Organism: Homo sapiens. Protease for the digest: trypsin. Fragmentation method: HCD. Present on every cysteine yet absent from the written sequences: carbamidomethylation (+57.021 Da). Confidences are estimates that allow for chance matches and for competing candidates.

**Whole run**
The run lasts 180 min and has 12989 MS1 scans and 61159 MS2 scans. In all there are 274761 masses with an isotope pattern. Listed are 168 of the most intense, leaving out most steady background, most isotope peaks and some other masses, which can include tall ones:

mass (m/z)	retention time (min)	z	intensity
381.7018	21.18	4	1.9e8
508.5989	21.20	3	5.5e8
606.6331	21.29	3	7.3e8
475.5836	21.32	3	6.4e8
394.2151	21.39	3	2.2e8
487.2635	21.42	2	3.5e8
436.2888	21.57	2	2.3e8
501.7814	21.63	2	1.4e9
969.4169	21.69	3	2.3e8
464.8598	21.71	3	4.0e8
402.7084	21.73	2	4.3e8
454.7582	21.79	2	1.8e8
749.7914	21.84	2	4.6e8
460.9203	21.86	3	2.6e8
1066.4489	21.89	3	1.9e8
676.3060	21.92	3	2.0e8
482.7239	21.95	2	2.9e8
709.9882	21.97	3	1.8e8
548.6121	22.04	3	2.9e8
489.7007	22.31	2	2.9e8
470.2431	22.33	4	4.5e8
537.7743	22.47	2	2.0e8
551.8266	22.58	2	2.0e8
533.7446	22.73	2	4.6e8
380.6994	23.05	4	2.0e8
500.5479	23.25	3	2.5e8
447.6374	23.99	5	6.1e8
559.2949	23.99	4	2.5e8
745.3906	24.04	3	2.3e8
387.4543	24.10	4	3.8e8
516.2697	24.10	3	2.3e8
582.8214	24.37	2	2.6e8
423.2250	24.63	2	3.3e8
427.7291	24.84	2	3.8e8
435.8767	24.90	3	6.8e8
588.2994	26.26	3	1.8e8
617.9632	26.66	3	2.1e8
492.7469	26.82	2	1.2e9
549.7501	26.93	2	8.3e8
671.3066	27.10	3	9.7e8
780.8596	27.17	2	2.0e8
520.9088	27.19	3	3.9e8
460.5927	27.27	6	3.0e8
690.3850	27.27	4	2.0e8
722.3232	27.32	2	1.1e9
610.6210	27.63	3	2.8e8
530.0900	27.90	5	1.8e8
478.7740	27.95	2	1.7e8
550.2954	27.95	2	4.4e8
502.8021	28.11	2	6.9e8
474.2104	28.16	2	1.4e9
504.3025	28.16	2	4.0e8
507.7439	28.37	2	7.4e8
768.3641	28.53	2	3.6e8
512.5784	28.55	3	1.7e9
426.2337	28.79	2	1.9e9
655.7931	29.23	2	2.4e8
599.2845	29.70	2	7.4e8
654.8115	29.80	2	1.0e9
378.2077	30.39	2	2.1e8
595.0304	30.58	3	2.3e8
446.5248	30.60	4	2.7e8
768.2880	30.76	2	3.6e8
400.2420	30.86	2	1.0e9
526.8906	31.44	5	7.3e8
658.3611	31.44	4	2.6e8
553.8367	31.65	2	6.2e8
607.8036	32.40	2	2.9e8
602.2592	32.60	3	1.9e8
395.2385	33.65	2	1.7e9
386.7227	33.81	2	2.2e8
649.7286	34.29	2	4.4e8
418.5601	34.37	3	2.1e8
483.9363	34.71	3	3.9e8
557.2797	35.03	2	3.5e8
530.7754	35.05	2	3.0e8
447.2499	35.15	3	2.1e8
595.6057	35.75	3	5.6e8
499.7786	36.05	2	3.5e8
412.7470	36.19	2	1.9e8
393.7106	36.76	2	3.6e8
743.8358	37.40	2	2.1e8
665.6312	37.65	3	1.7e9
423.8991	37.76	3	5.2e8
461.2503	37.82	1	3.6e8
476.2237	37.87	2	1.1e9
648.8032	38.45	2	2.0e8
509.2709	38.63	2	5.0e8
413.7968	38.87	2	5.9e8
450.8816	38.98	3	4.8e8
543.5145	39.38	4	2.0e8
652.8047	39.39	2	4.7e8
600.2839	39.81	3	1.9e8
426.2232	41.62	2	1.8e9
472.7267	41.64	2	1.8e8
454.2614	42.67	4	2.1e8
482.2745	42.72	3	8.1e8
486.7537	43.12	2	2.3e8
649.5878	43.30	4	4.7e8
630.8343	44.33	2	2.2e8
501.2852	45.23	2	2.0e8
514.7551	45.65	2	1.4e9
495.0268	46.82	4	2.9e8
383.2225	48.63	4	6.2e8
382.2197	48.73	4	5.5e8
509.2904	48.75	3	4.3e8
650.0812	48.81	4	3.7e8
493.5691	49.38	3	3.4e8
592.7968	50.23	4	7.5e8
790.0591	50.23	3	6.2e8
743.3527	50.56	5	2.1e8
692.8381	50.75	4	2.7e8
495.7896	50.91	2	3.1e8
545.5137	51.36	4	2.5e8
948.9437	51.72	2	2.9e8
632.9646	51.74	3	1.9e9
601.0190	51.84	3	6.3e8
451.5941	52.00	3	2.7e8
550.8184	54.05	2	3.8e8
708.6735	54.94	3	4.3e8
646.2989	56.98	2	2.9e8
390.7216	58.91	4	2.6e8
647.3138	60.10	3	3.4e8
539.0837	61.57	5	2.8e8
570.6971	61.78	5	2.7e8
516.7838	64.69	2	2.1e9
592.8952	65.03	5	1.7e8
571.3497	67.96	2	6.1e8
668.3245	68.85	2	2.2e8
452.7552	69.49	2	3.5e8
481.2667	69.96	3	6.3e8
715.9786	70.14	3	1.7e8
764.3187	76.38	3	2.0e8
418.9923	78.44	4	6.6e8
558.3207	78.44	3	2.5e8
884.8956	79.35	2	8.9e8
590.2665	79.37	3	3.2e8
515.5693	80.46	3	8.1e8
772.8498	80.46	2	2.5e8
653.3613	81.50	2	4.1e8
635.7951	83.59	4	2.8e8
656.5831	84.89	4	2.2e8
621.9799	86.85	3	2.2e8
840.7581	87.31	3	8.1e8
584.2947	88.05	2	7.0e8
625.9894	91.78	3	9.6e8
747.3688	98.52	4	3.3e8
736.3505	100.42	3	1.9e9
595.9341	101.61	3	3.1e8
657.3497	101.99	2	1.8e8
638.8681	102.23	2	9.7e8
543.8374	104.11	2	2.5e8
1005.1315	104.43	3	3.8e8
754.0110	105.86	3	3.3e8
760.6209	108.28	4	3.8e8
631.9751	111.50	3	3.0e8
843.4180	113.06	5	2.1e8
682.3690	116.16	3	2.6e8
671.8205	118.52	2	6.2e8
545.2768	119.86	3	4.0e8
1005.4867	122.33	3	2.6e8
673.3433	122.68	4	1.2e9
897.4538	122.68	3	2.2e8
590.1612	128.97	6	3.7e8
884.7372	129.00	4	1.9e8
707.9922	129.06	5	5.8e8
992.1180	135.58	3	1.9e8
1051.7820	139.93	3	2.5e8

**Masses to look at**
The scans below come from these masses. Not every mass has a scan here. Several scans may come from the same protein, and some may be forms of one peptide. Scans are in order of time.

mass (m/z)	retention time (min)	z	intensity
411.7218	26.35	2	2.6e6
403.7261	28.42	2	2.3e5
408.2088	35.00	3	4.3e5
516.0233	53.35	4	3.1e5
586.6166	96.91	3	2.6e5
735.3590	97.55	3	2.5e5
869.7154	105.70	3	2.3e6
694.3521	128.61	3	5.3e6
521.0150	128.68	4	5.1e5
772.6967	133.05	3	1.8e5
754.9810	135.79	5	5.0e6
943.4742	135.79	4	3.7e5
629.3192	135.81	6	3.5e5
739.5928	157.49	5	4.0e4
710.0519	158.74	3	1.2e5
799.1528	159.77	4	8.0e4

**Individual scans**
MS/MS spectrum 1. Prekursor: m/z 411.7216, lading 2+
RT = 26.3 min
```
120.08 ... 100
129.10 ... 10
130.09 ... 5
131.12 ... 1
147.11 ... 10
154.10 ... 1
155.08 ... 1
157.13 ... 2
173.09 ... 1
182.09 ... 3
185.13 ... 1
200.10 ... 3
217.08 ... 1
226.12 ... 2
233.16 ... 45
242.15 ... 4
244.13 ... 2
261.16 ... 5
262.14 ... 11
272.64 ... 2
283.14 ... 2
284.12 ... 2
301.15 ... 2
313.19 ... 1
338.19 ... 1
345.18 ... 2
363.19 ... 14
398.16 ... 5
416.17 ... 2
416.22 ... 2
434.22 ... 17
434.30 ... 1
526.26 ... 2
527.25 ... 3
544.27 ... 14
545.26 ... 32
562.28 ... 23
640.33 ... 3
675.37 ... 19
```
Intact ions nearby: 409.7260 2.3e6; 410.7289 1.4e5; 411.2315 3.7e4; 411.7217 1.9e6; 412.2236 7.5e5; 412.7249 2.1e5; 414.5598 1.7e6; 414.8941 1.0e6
Candidates, best first:
#1 FLQATDK: confident
Protein: Complement C1q subcomponent subunit B (C1QB, P02746)
Matched peaks:
m/z 120.08: imm F
m/z 129.10: y(1)-H2O
m/z 130.09: y(1)-NH3
m/z 147.11: y(1)
m/z 155.08: int. AT-H2O
m/z 173.09: int. AT
m/z 200.10: int. QA
m/z 217.08: int. TD
m/z 233.16: a(2)
m/z 242.15: int. LQ
m/z 244.13: y(2)-H2O
m/z 261.16: b(2)
m/z 262.14: y(2)
m/z 272.64: y(5)-H2O++
m/z 283.14: int. QAT-H2O
m/z 301.15: int. QAT
m/z 313.19: int. LQA
m/z 338.19: y(6)++
m/z 345.18: y(3)-H2O
m/z 363.19: y(3)
m/z 416.17: int. QATD
m/z 416.22: y(4)-H2O
m/z 434.22: y(4)
m/z 544.27: b(5)-NH3
m/z 545.26: y(5)-NH3
m/z 562.28: y(5)
m/z 675.37: y(6)

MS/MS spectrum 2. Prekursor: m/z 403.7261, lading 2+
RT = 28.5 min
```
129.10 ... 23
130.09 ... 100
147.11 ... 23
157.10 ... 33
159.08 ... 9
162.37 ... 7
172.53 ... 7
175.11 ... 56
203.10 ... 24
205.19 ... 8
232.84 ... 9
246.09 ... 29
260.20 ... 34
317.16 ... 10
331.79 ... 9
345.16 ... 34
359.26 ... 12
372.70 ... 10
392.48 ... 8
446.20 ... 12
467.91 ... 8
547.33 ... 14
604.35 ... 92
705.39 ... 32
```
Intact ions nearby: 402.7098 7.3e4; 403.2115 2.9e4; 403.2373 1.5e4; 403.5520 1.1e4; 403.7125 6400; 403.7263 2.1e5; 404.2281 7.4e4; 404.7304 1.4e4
Candidates, best first:
#1 TTGGMVLK: confident
Protein: Complement C1q subcomponent subunit B (C1QB, P02746)
Matched peaks:
m/z 129.10: y(1)-H2O
m/z 130.09: y(1)-NH3
m/z 147.11: y(1)
m/z 159.08: int. TG
m/z 175.11: a(2)
m/z 203.10: b(2)
m/z 246.09: int. GGM
m/z 260.20: y(2)
m/z 345.16: int. GGMV
m/z 359.26: y(3)
m/z 547.33: y(5)
m/z 604.35: y(6)
m/z 705.39: y(7)

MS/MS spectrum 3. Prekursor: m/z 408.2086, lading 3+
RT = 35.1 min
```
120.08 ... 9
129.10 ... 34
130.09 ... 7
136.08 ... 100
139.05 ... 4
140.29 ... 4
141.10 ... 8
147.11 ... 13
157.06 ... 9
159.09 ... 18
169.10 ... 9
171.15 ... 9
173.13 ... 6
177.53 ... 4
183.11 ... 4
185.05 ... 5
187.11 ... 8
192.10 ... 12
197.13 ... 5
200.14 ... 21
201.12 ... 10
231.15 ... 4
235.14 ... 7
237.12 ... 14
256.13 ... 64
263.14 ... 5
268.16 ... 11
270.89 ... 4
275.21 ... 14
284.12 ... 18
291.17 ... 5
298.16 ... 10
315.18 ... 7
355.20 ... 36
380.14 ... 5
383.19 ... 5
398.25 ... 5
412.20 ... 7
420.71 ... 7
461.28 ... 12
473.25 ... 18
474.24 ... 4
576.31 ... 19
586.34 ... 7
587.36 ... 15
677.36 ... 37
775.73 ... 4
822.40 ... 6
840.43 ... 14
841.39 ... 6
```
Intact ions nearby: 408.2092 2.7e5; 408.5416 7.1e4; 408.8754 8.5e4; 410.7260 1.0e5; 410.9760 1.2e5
Candidates, best first:
#1 SD(-h2o)VVYTDWKK: possible
#2 S(-h2o)DVVYTDWKK: possible
Protein: Alpha-1-acid glycoprotein 1 (ORM1, P02763)
Matched peaks, taking the likeliest candidate:
m/z 129.10: y(1)-H2O
m/z 130.09: y(1)-NH3
m/z 136.08: imm Y
m/z 147.11: y(1)
m/z 157.06: a(2)
m/z 159.09: imm W
m/z 185.05: b(2)
m/z 231.15: y(3)++
m/z 235.14: int. VY-CO
m/z 256.13: a(3)
m/z 263.14: int. VY
m/z 275.21: y(2)
m/z 284.12: b(3)
m/z 315.18: int. WK
m/z 355.20: a(4)
m/z 380.14: int. YTD
m/z 383.19: b(4)
m/z 412.20: y(6)-NH3++
m/z 420.71: y(6)++
m/z 461.28: y(3)
m/z 576.31: y(4)
m/z 677.36: y(5)
m/z 840.43: y(6)

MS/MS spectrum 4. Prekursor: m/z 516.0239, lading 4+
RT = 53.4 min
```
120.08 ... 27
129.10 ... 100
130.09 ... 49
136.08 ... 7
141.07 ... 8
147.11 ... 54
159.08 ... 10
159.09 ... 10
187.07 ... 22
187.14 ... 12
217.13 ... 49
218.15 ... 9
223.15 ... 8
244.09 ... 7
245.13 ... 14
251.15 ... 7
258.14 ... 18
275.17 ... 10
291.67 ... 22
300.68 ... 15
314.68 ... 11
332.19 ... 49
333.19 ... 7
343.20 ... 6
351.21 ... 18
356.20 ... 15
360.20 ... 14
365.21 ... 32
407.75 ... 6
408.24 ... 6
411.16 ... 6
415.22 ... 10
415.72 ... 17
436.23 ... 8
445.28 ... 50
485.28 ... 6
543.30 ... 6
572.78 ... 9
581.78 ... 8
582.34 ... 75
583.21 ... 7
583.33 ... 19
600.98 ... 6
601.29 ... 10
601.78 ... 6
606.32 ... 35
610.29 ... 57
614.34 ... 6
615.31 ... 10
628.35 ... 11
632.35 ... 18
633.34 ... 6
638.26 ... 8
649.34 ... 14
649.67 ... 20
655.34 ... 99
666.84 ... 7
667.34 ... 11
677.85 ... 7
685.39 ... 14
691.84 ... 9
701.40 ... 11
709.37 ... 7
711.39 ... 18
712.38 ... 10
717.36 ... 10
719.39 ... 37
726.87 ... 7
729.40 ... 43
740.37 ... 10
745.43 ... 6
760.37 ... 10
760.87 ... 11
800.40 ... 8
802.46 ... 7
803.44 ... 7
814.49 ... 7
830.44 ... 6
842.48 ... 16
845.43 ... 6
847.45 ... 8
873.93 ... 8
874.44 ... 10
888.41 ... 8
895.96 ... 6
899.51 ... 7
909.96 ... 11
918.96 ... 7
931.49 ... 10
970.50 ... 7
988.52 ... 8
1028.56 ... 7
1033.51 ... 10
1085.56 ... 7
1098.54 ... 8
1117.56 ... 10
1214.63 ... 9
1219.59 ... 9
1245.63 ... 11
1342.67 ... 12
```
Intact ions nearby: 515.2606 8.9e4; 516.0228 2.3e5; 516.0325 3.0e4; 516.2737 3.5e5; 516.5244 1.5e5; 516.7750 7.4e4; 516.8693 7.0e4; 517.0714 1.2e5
Candidates, best first:
#1 GTRFGPLIGEIYTN(-nh3)DTVPK: unlikely
Protein: PR domain zinc finger protein 1 (PRDM1, O75626), if the peptide is right
Matched peaks:
m/z 120.08: imm F
m/z 129.10: y(1)-H2O
m/z 130.09: y(1)-NH3
m/z 136.08: imm Y
m/z 141.07: b(2)-H2O
m/z 147.11: y(1)
m/z 159.08: b(2)
m/z 356.20: b(7)-H2O++
m/z 365.21: b(7)++
m/z 572.78: y(10)-H2O++
m/z 581.78: y(10)++
m/z 601.29: y(11)-H2O++
m/z 601.78: y(11)-NH3++
m/z 610.29: y(11)++
m/z 666.84: y(12)++
m/z 667.34: y(12)++ isotope
m/z 711.39: b(7)-H2O
m/z 712.38: b(7)-NH3
m/z 729.40: b(7)
m/z 800.40: b(15)-H2O++
m/z 842.48: b(8)
m/z 873.93: y(16)++
m/z 874.44: y(16)++ isotope
m/z 899.51: b(9)
m/z 1028.56: b(10)
m/z 1033.51: y(9)
m/z 1219.59: y(11)

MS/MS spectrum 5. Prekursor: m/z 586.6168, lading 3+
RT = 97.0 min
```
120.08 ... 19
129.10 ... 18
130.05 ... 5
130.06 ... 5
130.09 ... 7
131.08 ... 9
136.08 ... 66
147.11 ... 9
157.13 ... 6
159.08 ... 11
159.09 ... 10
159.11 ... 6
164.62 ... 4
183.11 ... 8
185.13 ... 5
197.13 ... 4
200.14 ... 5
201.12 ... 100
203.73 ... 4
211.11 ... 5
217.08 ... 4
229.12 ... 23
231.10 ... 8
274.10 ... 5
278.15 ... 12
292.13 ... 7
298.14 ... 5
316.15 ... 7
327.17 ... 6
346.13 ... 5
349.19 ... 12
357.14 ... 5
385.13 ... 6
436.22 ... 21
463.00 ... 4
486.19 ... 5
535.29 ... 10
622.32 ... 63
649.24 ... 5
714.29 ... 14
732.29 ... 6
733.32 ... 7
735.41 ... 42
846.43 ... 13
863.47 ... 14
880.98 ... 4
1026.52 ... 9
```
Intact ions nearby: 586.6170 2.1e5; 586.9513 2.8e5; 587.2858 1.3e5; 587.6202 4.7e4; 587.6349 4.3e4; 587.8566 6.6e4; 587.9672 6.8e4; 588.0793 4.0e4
Candidates, best first:
#1 DLSADTEYQISVSAMK: confident
Protein: Collagen alpha-1(XII) chain (COL12A1, Q99715)
Matched peaks:
m/z 129.10: y(1)-H2O
m/z 130.09: y(1)-NH3
m/z 131.08: int. SA-CO
m/z 136.08: imm Y
m/z 147.11: y(1)
m/z 159.08: int. SA
m/z 201.12: a(2)
m/z 211.11: b(2)-H2O
m/z 217.08: int. DT
m/z 229.12: b(2)
m/z 231.10: int. TE
m/z 274.10: int. SAD
m/z 278.15: y(2)
m/z 292.13: int. YQ
m/z 298.14: b(3)-H2O
m/z 316.15: b(3)
m/z 346.13: int. DTE
m/z 349.19: y(3)
m/z 436.22: y(4)
m/z 535.29: y(5)
m/z 622.32: y(6)
m/z 714.29: b(7)-H2O
m/z 732.29: b(7)
m/z 735.41: y(7)
m/z 846.43: y(8)-NH3
m/z 863.47: y(8)
m/z 1026.52: y(9)

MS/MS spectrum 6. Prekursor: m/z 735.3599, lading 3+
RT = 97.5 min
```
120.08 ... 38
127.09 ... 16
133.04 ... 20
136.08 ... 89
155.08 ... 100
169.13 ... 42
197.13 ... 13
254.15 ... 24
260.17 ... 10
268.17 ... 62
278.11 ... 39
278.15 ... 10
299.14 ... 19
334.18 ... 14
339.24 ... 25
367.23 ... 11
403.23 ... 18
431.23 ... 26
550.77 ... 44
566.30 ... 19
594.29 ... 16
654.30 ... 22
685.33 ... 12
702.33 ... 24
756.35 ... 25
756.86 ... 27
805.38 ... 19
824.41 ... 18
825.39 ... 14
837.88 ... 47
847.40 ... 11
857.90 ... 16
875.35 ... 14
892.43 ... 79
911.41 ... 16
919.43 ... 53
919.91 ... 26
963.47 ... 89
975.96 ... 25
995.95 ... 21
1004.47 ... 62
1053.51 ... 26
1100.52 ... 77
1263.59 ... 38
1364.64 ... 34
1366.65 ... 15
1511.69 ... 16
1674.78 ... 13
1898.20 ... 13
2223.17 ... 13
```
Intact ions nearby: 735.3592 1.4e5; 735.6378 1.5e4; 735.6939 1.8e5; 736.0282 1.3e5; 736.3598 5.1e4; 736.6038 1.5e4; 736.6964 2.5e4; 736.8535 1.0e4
Candidates, best first:
#1 VPGLYYFTYHASSRGNLCV: confident
Protein: Complement C1q subcomponent subunit B (C1QB, P02746)
Matched peaks:
m/z 120.08: imm F
m/z 127.09: int. PG-CO
m/z 133.04: imm C(cam)
m/z 136.08: imm Y
m/z 155.08: int. PG
m/z 169.13: a(2)
m/z 197.13: b(2)
m/z 254.15: b(3)
m/z 268.17: int. PGL
m/z 278.11: y(2)
m/z 334.18: int. GLY
m/z 339.24: a(4)
m/z 367.23: b(4)
m/z 431.23: int. PGLY
m/z 550.77: y(10)++
m/z 594.29: int. PGLYY
m/z 702.33: y(18)+++
m/z 756.35: y(13)++
m/z 756.86: y(13)++ isotope
m/z 805.38: y(7)
m/z 837.88: y(14)++
m/z 892.43: y(8)
m/z 919.43: y(15)++
m/z 963.47: y(9)
m/z 975.96: y(16)++
m/z 995.95: y(17)-NH3++
m/z 1004.47: y(17)++
m/z 1100.52: y(10)
m/z 1263.59: y(11)
m/z 1364.64: y(12)
m/z 1511.69: y(13)
m/z 1674.78: y(14)

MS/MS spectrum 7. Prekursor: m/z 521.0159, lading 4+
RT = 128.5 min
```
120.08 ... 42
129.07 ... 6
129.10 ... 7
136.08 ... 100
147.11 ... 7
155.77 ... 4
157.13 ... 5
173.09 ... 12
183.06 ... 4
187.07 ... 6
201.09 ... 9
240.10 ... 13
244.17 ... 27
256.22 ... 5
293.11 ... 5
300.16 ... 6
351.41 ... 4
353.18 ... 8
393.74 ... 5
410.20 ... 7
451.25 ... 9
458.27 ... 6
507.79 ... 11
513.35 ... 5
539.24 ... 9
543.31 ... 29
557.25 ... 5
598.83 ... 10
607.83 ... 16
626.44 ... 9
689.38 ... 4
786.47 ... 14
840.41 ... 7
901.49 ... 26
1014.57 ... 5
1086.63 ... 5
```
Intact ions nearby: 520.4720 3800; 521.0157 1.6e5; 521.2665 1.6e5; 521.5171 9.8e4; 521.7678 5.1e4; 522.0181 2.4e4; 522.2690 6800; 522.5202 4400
Candidates, best first:
#1 EQLGEFYEALDCLRIPK: confident
Protein: Alpha-1-acid glycoprotein 1 (ORM1, P02763)
Matched peaks:
m/z 120.08: imm F
m/z 129.10: y(1)-H2O
m/z 136.08: imm Y
m/z 147.11: y(1)
m/z 173.09: int. EA-CO
m/z 187.07: int. GE
m/z 201.09: int. EA
m/z 240.10: b(2)-H2O
m/z 244.17: y(2)
m/z 293.11: int. YE
m/z 300.16: int. LGE
m/z 353.18: b(3)-H2O
m/z 393.74: y(6)++
m/z 410.20: b(4)-H2O
m/z 451.25: y(7)++
m/z 507.79: y(8)++
m/z 513.35: y(4)
m/z 539.24: b(5)-H2O
m/z 543.31: y(9)++
m/z 557.25: b(5)
m/z 598.83: y(10)-H2O++
m/z 607.83: y(10)++
m/z 626.44: y(5)
m/z 786.47: y(6)
m/z 901.49: y(7)
m/z 1014.57: y(8)

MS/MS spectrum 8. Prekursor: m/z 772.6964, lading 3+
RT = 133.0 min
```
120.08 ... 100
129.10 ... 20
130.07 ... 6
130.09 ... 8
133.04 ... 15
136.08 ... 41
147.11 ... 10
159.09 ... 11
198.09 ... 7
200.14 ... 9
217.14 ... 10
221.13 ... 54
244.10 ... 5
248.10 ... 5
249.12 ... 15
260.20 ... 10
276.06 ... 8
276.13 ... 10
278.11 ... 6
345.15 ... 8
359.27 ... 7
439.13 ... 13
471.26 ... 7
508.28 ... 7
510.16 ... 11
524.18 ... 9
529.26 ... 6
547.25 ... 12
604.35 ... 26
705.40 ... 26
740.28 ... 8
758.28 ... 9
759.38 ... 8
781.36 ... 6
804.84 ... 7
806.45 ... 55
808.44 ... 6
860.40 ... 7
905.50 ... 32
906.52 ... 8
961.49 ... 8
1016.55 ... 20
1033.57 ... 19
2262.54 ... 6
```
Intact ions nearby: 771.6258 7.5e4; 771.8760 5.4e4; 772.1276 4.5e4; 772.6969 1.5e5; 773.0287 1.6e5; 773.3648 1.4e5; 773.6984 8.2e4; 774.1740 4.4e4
Compared with scan 2, the neutral mass is about 1509.63 Da heavier. Recurring here: scan 2's y(1), y(2), y(3), y(6) and y(7).
Candidates, best first:
#1 TFCDYAYNTFQVTTGGMVLK: confident
Protein: Complement C1q subcomponent subunit B (C1QB, P02746)
Matched peaks:
m/z 120.08: imm F
m/z 129.10: y(1)-H2O
m/z 130.09: y(1)-NH3
m/z 133.04: imm C(cam)
m/z 136.08: imm Y
m/z 147.11: y(1)
m/z 221.13: a(2)
m/z 249.12: b(2)
m/z 260.20: y(2)
m/z 276.06: int. CD
m/z 276.13: int. FQ
m/z 278.11: int. YN
m/z 359.27: y(3)
m/z 439.13: int. CDY
m/z 508.28: y(10)-H2O++
m/z 524.18: b(4)
m/z 604.35: y(6)
m/z 705.40: y(7)
m/z 740.28: b(6)-H2O
m/z 758.28: b(6)
m/z 806.45: y(8)
m/z 1016.55: y(10)-NH3
m/z 1033.57: y(10)

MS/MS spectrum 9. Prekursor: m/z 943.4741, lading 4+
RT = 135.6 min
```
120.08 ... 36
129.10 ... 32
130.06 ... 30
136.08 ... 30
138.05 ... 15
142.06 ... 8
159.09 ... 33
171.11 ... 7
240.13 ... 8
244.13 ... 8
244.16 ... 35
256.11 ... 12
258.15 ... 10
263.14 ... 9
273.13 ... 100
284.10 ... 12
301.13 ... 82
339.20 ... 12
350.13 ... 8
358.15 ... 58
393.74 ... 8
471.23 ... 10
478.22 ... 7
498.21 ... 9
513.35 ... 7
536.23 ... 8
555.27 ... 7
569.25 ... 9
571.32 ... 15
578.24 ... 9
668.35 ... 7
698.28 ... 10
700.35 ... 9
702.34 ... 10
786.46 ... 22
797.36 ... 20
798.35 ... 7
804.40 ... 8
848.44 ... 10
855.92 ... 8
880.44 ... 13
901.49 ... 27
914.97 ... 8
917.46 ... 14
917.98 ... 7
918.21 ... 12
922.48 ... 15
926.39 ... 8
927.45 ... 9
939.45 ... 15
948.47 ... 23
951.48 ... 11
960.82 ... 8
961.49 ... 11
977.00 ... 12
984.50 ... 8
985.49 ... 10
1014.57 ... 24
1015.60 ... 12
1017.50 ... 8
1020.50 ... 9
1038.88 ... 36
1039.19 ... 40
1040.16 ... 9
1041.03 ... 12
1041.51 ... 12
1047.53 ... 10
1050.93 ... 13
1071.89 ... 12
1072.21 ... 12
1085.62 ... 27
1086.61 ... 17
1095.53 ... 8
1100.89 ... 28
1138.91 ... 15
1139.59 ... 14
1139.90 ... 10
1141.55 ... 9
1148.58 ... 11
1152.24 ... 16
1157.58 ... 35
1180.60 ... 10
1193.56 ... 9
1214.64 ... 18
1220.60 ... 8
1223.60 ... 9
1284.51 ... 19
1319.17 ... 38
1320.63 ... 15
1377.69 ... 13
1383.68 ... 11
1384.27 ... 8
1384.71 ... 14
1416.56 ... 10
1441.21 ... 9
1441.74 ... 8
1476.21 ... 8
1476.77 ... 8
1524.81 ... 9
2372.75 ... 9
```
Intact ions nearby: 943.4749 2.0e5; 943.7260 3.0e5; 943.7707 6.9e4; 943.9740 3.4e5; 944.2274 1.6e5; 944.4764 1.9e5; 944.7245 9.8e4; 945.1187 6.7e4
Compared with scan 7, the neutral mass is about 1689.83 Da heavier. The peaks in common include that scan's y(2), y(4), y(6), y(6)++, y(7) and y(8).
Candidates, best first:
#1 NWGLSVYADKPETTKEQLGEFYEALDCLRIPK: confident
Protein: Alpha-1-acid glycoprotein 1 (ORM1, P02763)
Matched peaks:
m/z 120.08: imm F
m/z 129.10: y(1)-H2O
m/z 136.08: imm Y
m/z 159.09: imm W
m/z 171.11: int. GL
m/z 240.13: int. KE-H2O
m/z 244.16: y(2)
m/z 258.15: int. KE
m/z 263.14: int. VY
m/z 273.13: a(2)
m/z 284.10: b(2)-NH3
m/z 301.13: b(2)
m/z 358.15: b(3)
m/z 393.74: y(6)++
m/z 471.23: b(4)
m/z 513.35: y(4)
m/z 786.46: y(6)
m/z 855.92: y(14)++
m/z 901.49: y(7)
m/z 922.48: y(23)+++
m/z 960.82: y(24)+++
m/z 984.50: y(25)+++
m/z 1014.57: y(8)
m/z 1041.03: y(17)++
m/z 1071.89: y(27)+++
m/z 1085.62: y(9)
m/z 1100.89: y(28)+++
m/z 1157.58: y(30)+++
m/z 1214.64: y(10)
m/z 1319.17: y(22)++
m/z 1524.81: y(12)

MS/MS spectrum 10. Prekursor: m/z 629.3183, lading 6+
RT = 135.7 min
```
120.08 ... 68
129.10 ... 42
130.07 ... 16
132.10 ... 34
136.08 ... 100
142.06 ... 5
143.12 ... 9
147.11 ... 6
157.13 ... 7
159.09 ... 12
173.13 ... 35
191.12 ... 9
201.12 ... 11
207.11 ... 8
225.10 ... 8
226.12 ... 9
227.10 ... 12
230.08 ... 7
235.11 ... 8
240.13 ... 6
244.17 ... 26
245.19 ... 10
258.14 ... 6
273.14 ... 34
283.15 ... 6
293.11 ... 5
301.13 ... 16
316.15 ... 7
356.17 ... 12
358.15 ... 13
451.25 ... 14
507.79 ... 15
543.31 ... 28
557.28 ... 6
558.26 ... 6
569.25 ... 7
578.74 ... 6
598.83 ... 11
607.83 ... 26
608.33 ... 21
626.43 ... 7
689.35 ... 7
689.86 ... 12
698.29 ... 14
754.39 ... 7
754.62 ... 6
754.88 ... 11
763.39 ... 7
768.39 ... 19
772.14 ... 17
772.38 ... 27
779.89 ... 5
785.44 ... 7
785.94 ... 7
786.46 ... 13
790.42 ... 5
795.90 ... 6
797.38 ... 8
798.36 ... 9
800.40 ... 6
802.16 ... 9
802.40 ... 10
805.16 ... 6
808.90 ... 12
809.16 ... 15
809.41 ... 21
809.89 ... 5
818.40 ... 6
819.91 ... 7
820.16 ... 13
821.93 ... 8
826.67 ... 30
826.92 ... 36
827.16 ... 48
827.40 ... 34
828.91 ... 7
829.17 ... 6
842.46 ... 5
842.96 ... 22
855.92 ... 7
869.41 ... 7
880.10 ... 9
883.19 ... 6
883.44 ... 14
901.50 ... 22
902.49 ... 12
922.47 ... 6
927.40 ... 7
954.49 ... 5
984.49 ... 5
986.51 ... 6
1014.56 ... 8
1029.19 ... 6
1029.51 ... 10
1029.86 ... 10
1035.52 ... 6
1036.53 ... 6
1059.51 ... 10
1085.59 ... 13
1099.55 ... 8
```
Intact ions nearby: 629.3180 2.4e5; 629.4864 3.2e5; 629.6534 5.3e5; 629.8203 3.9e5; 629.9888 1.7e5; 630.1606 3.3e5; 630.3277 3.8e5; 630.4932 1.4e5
Same neutral mass as scan 9, in a different charge state and at about the same time. Recurring here: scan 9's b(3), y(2), y(6), y(7), y(8), y(14)++, y(23)+++ and y(25)+++.
Candidates, best first:
#1 NWGLSVYADKPETTKEQLGEFYEALDCLRIPK: confident
Protein: Alpha-1-acid glycoprotein 1 (ORM1, P02763)
Matched peaks:
m/z 120.08: imm F
m/z 129.10: y(1)-H2O
m/z 136.08: imm Y
m/z 147.11: y(1)
m/z 159.09: imm W
m/z 240.13: int. GLS-H2O
m/z 244.17: y(2)
m/z 258.14: int. GLS
m/z 273.14: a(2)
m/z 301.13: b(2)
m/z 358.15: b(3)
m/z 451.25: y(7)++
m/z 507.79: y(8)++
m/z 543.31: y(9)++
m/z 558.26: b(5)
m/z 598.83: y(10)-H2O++
m/z 607.83: y(10)++
m/z 626.43: y(5)
m/z 689.35: y(11)++
m/z 754.39: y(12)-NH3++
m/z 786.46: y(6)
m/z 802.40: b(7)-H2O
m/z 818.40: y(13)-H2O++
m/z 827.40: y(13)++
m/z 855.92: y(14)++
m/z 901.50: y(7)
m/z 922.47: y(23)+++
m/z 984.49: y(25)+++
m/z 1014.56: y(8)
m/z 1059.51: b(19)++
m/z 1085.59: y(9)

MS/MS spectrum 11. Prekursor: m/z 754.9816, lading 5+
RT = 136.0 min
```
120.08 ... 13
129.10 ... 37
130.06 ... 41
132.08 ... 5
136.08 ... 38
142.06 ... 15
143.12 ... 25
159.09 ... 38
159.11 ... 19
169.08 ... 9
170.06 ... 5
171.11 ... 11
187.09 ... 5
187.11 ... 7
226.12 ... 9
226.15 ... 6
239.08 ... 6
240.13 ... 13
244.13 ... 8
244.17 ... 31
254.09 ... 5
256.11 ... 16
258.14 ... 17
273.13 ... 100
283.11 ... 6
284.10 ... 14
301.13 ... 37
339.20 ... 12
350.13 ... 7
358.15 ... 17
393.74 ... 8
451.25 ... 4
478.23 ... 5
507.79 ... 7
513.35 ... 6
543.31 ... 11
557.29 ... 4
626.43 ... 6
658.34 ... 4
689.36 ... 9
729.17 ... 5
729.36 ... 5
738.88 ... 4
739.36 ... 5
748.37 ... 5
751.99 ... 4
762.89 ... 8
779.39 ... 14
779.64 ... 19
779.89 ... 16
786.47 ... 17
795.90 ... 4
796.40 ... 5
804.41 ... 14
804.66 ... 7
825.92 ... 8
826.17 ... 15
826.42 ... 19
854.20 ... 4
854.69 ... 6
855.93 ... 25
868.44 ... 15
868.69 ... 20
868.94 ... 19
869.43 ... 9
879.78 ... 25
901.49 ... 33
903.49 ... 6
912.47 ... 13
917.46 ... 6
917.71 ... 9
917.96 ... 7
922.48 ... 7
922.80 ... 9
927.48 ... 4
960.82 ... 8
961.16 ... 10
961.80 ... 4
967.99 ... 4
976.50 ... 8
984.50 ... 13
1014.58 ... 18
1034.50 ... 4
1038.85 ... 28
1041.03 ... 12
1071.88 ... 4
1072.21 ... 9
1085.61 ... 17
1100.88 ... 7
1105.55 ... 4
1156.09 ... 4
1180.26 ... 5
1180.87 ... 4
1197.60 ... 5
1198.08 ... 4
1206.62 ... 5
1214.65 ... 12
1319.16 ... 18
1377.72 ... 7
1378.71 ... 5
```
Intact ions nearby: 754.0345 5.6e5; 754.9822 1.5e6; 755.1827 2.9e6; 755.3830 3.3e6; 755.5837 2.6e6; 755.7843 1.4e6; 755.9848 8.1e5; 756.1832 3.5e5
The same neutral mass as scan 9, in a different charge state and at about the same time. The peaks in common include scan 9's y(14)++, y(17)++, y(22)++, y(23)+++, y(24)+++, y(25)+++, y(27)+++ and y(28)+++.
Candidates, best first:
#1 NWGLSVYADKPETTKEQLGEFYEALDCLRIPK: confident
Protein: Alpha-1-acid glycoprotein 1 (ORM1, P02763)
Matched peaks:
m/z 120.08: imm F
m/z 129.10: y(1)-H2O
m/z 136.08: imm Y
m/z 143.12: int. GL-CO
m/z 159.09: imm W
m/z 159.11: int. SV-CO
m/z 171.11: int. GL
m/z 187.11: int. SV
m/z 226.15: y(2)-H2O
m/z 240.13: int. KE-H2O
m/z 244.13: int. DK
m/z 244.17: y(2)
m/z 258.14: int. KE
m/z 273.13: a(2)
m/z 283.11: b(2)-H2O
m/z 284.10: b(2)-NH3
m/z 301.13: b(2)
m/z 358.15: b(3)
m/z 393.74: y(6)++
m/z 451.25: y(7)++
m/z 478.23: int. YADK
m/z 507.79: y(8)++
m/z 513.35: y(4)
m/z 543.31: y(9)++
m/z 557.29: int. PETTK
m/z 626.43: y(5)
m/z 689.36: y(11)++
m/z 762.89: y(12)++
m/z 786.47: y(6)
m/z 804.41: y(20)+++
m/z 855.93: y(14)++
m/z 879.78: y(22)+++
m/z 901.49: y(7)
m/z 912.47: y(15)++
m/z 922.48: y(23)+++
m/z 960.82: y(24)+++
m/z 967.99: y(16)-NH3++
m/z 976.50: y(16)++
m/z 984.50: y(25)+++
m/z 1014.58: y(8)
m/z 1038.85: y(26)+++
m/z 1041.03: y(17)++
m/z 1071.88: y(27)+++
m/z 1072.21: y(27)+++ isotope
m/z 1085.61: y(9)
m/z 1100.88: y(28)+++
m/z 1214.65: y(10)
m/z 1319.16: y(22)++
m/z 1377.72: y(11)

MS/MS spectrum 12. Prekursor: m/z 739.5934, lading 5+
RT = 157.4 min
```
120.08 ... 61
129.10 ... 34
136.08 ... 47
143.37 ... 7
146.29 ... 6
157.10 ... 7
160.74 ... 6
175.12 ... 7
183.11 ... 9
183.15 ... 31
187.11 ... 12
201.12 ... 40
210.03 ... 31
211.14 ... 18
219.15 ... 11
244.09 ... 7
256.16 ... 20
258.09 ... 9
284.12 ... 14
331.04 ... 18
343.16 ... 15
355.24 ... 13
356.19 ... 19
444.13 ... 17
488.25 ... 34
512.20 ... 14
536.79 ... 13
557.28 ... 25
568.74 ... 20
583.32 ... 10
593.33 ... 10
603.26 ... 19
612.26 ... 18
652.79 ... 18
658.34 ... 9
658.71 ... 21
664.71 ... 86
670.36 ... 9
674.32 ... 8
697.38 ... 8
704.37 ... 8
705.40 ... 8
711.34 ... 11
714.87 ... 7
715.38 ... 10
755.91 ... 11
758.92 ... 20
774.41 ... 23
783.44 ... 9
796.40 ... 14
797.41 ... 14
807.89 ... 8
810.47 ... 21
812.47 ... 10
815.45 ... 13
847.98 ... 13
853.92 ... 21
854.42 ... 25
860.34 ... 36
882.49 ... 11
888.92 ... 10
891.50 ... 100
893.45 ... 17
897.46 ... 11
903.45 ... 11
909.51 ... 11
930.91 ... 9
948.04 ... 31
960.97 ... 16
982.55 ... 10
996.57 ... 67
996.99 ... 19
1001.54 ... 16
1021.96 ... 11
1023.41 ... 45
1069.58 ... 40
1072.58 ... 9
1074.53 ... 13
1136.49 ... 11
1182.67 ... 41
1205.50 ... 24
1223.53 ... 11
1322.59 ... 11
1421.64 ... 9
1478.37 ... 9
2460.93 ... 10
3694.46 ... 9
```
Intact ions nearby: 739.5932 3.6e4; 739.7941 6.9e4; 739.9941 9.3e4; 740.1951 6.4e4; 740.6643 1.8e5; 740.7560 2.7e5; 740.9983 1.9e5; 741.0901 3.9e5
Candidates, best first:
#1 AALVIQQSGFSVFVVGVADVDYNELANIASKPSER: probable
Protein: Collagen alpha-1(XII) chain (COL12A1, Q99715)
Matched peaks:
m/z 120.08: imm F
m/z 136.08: imm Y
m/z 175.12: y(1)
m/z 256.16: b(3)
m/z 343.16: int. GVAD
m/z 355.24: b(4)
m/z 488.25: y(4)
m/z 536.79: y(10)++
m/z 593.33: y(11)++
m/z 714.87: y(13)++
m/z 774.41: y(7)
m/z 796.40: y(14)++
m/z 853.92: y(15)++
m/z 854.42: y(15)++ isotope
m/z 903.45: y(16)++
m/z 960.97: y(17)++
m/z 1001.54: y(9)
m/z 1072.58: y(10)
m/z 1074.53: y(20)++

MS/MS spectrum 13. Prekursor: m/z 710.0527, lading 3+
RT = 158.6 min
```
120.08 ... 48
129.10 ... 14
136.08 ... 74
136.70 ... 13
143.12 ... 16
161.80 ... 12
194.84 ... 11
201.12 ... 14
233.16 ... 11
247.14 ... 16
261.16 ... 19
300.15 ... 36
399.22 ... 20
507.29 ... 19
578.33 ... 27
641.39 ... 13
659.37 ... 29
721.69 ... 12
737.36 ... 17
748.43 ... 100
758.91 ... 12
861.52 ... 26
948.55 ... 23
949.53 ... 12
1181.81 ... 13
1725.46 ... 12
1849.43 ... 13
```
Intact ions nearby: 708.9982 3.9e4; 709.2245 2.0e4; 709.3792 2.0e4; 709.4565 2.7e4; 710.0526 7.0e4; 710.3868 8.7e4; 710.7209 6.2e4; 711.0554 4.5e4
Candidates, best first:
#1 ADIVFLVDGSYSIGIANFVK: probable
Protein: Collagen alpha-1(XII) chain (COL12A1, Q99715)
Matched peaks:
m/z 120.08: imm F
m/z 129.10: y(1)-H2O
m/z 136.08: imm Y
m/z 201.12: int. SI
m/z 233.16: int. FL-CO
m/z 247.14: int. VF
m/z 261.16: int. FL
m/z 300.15: b(3)
m/z 399.22: b(4)
m/z 507.29: y(4)
m/z 578.33: y(5)
m/z 659.37: b(6)
m/z 748.43: y(7)
m/z 861.52: y(8)
m/z 948.55: y(9)

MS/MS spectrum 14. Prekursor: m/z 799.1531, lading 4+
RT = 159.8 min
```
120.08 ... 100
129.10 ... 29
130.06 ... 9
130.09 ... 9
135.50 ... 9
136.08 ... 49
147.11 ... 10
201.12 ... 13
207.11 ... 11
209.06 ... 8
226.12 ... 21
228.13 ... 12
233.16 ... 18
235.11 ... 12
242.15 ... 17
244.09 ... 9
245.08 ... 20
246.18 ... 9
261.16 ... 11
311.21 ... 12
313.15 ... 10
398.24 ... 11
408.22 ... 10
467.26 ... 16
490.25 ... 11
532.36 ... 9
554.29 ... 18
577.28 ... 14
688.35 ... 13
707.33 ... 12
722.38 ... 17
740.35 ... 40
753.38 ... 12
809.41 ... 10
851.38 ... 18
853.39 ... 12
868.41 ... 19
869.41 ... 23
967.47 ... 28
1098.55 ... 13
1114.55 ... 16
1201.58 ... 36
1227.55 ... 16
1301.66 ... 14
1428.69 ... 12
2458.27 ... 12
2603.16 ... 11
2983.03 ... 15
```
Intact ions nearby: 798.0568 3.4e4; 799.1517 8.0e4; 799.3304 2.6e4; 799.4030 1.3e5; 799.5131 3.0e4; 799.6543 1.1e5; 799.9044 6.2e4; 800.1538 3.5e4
Candidates, best first:
#1 FIFNTVGGFDEISPAGIQVSFVQYSDEVK: confident
Protein: Collagen alpha-1(XII) chain (COL12A1, Q99715)
Matched peaks:
m/z 120.08: imm F
m/z 129.10: y(1)-H2O
m/z 130.09: y(1)-NH3
m/z 136.08: imm Y
m/z 147.11: y(1)
m/z 201.12: int. TV
m/z 207.11: int. SF-CO
m/z 226.12: int. PAG
m/z 228.13: int. QV
m/z 233.16: a(2)
m/z 235.11: int. SF
m/z 242.15: int. IQ
m/z 245.08: int. DE
m/z 246.18: y(2)
m/z 261.16: b(2)
m/z 398.24: int. GIQV
m/z 408.22: b(3)
m/z 490.25: y(4)
m/z 577.28: y(5)
m/z 722.38: b(6)
m/z 740.35: y(6)
m/z 851.38: y(7)-NH3
m/z 868.41: y(7)
m/z 967.47: y(8)
m/z 1114.55: y(9)
m/z 1201.58: y(10)
m/z 1227.55: b(11)
m/z 1428.69: y(12)

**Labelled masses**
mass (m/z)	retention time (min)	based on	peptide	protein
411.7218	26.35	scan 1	FLQATDK	C1QB
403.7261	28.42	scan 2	TTGGMVLK	C1QB
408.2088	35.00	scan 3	SD(-h2o)VVYTDWKK (site uncertain)	ORM1
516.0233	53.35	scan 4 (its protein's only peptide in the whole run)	GTRFGPLIGEIYTN(-nh3)DTVPK (only a guess)	PRDM1, if the peptide is right (rests on one peptide)
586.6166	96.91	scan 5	DLSADTEYQISVSAMK	COL12A1
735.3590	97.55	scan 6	VPGLYYFTYHASSRGNLCV	C1QB
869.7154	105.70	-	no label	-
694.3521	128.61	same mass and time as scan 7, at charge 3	EQLGEFYEALDCLRIPK	ORM1
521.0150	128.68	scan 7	EQLGEFYEALDCLRIPK	ORM1
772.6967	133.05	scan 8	TFCDYAYNTFQVTTGGMVLK	C1QB
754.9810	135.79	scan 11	NWGLSVYADKPETTKEQLGEFYEALDCLRIPK	ORM1
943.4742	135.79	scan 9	NWGLSVYADKPETTKEQLGEFYEALDCLRIPK	ORM1
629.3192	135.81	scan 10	NWGLSVYADKPETTKEQLGEFYEALDCLRIPK	ORM1
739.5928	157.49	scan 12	AALVIQQSGFSVFVVGVADVDYNELANIASKPSER	COL12A1
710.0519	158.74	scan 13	ADIVFLVDGSYSIGIANFVK	COL12A1
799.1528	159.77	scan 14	FIFNTVGGFDEISPAGIQVSFVQYSDEVK	COL12A1

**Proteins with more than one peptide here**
- Scans 1, 2, 6 and 8: 4 peptides of Complement C1q subcomponent subunit B (C1QB, P02746). These scans cover residues 164-182, 196-215 and 223-229 of its 253 residues.
- Scans 3, 7, 9, 10 and 11: 3 peptides of Alpha-1-acid glycoprotein 1 (ORM1, P02763). These scans cover residues 139-180 of its 201 residues.
- Scans 5, 12, 13 and 14: 4 peptides of Collagen alpha-1(XII) chain (COL12A1, Q99715). These scans cover residues 393-408, 439-458, 2345-2373 and 2444-2478 of its 3063 residues.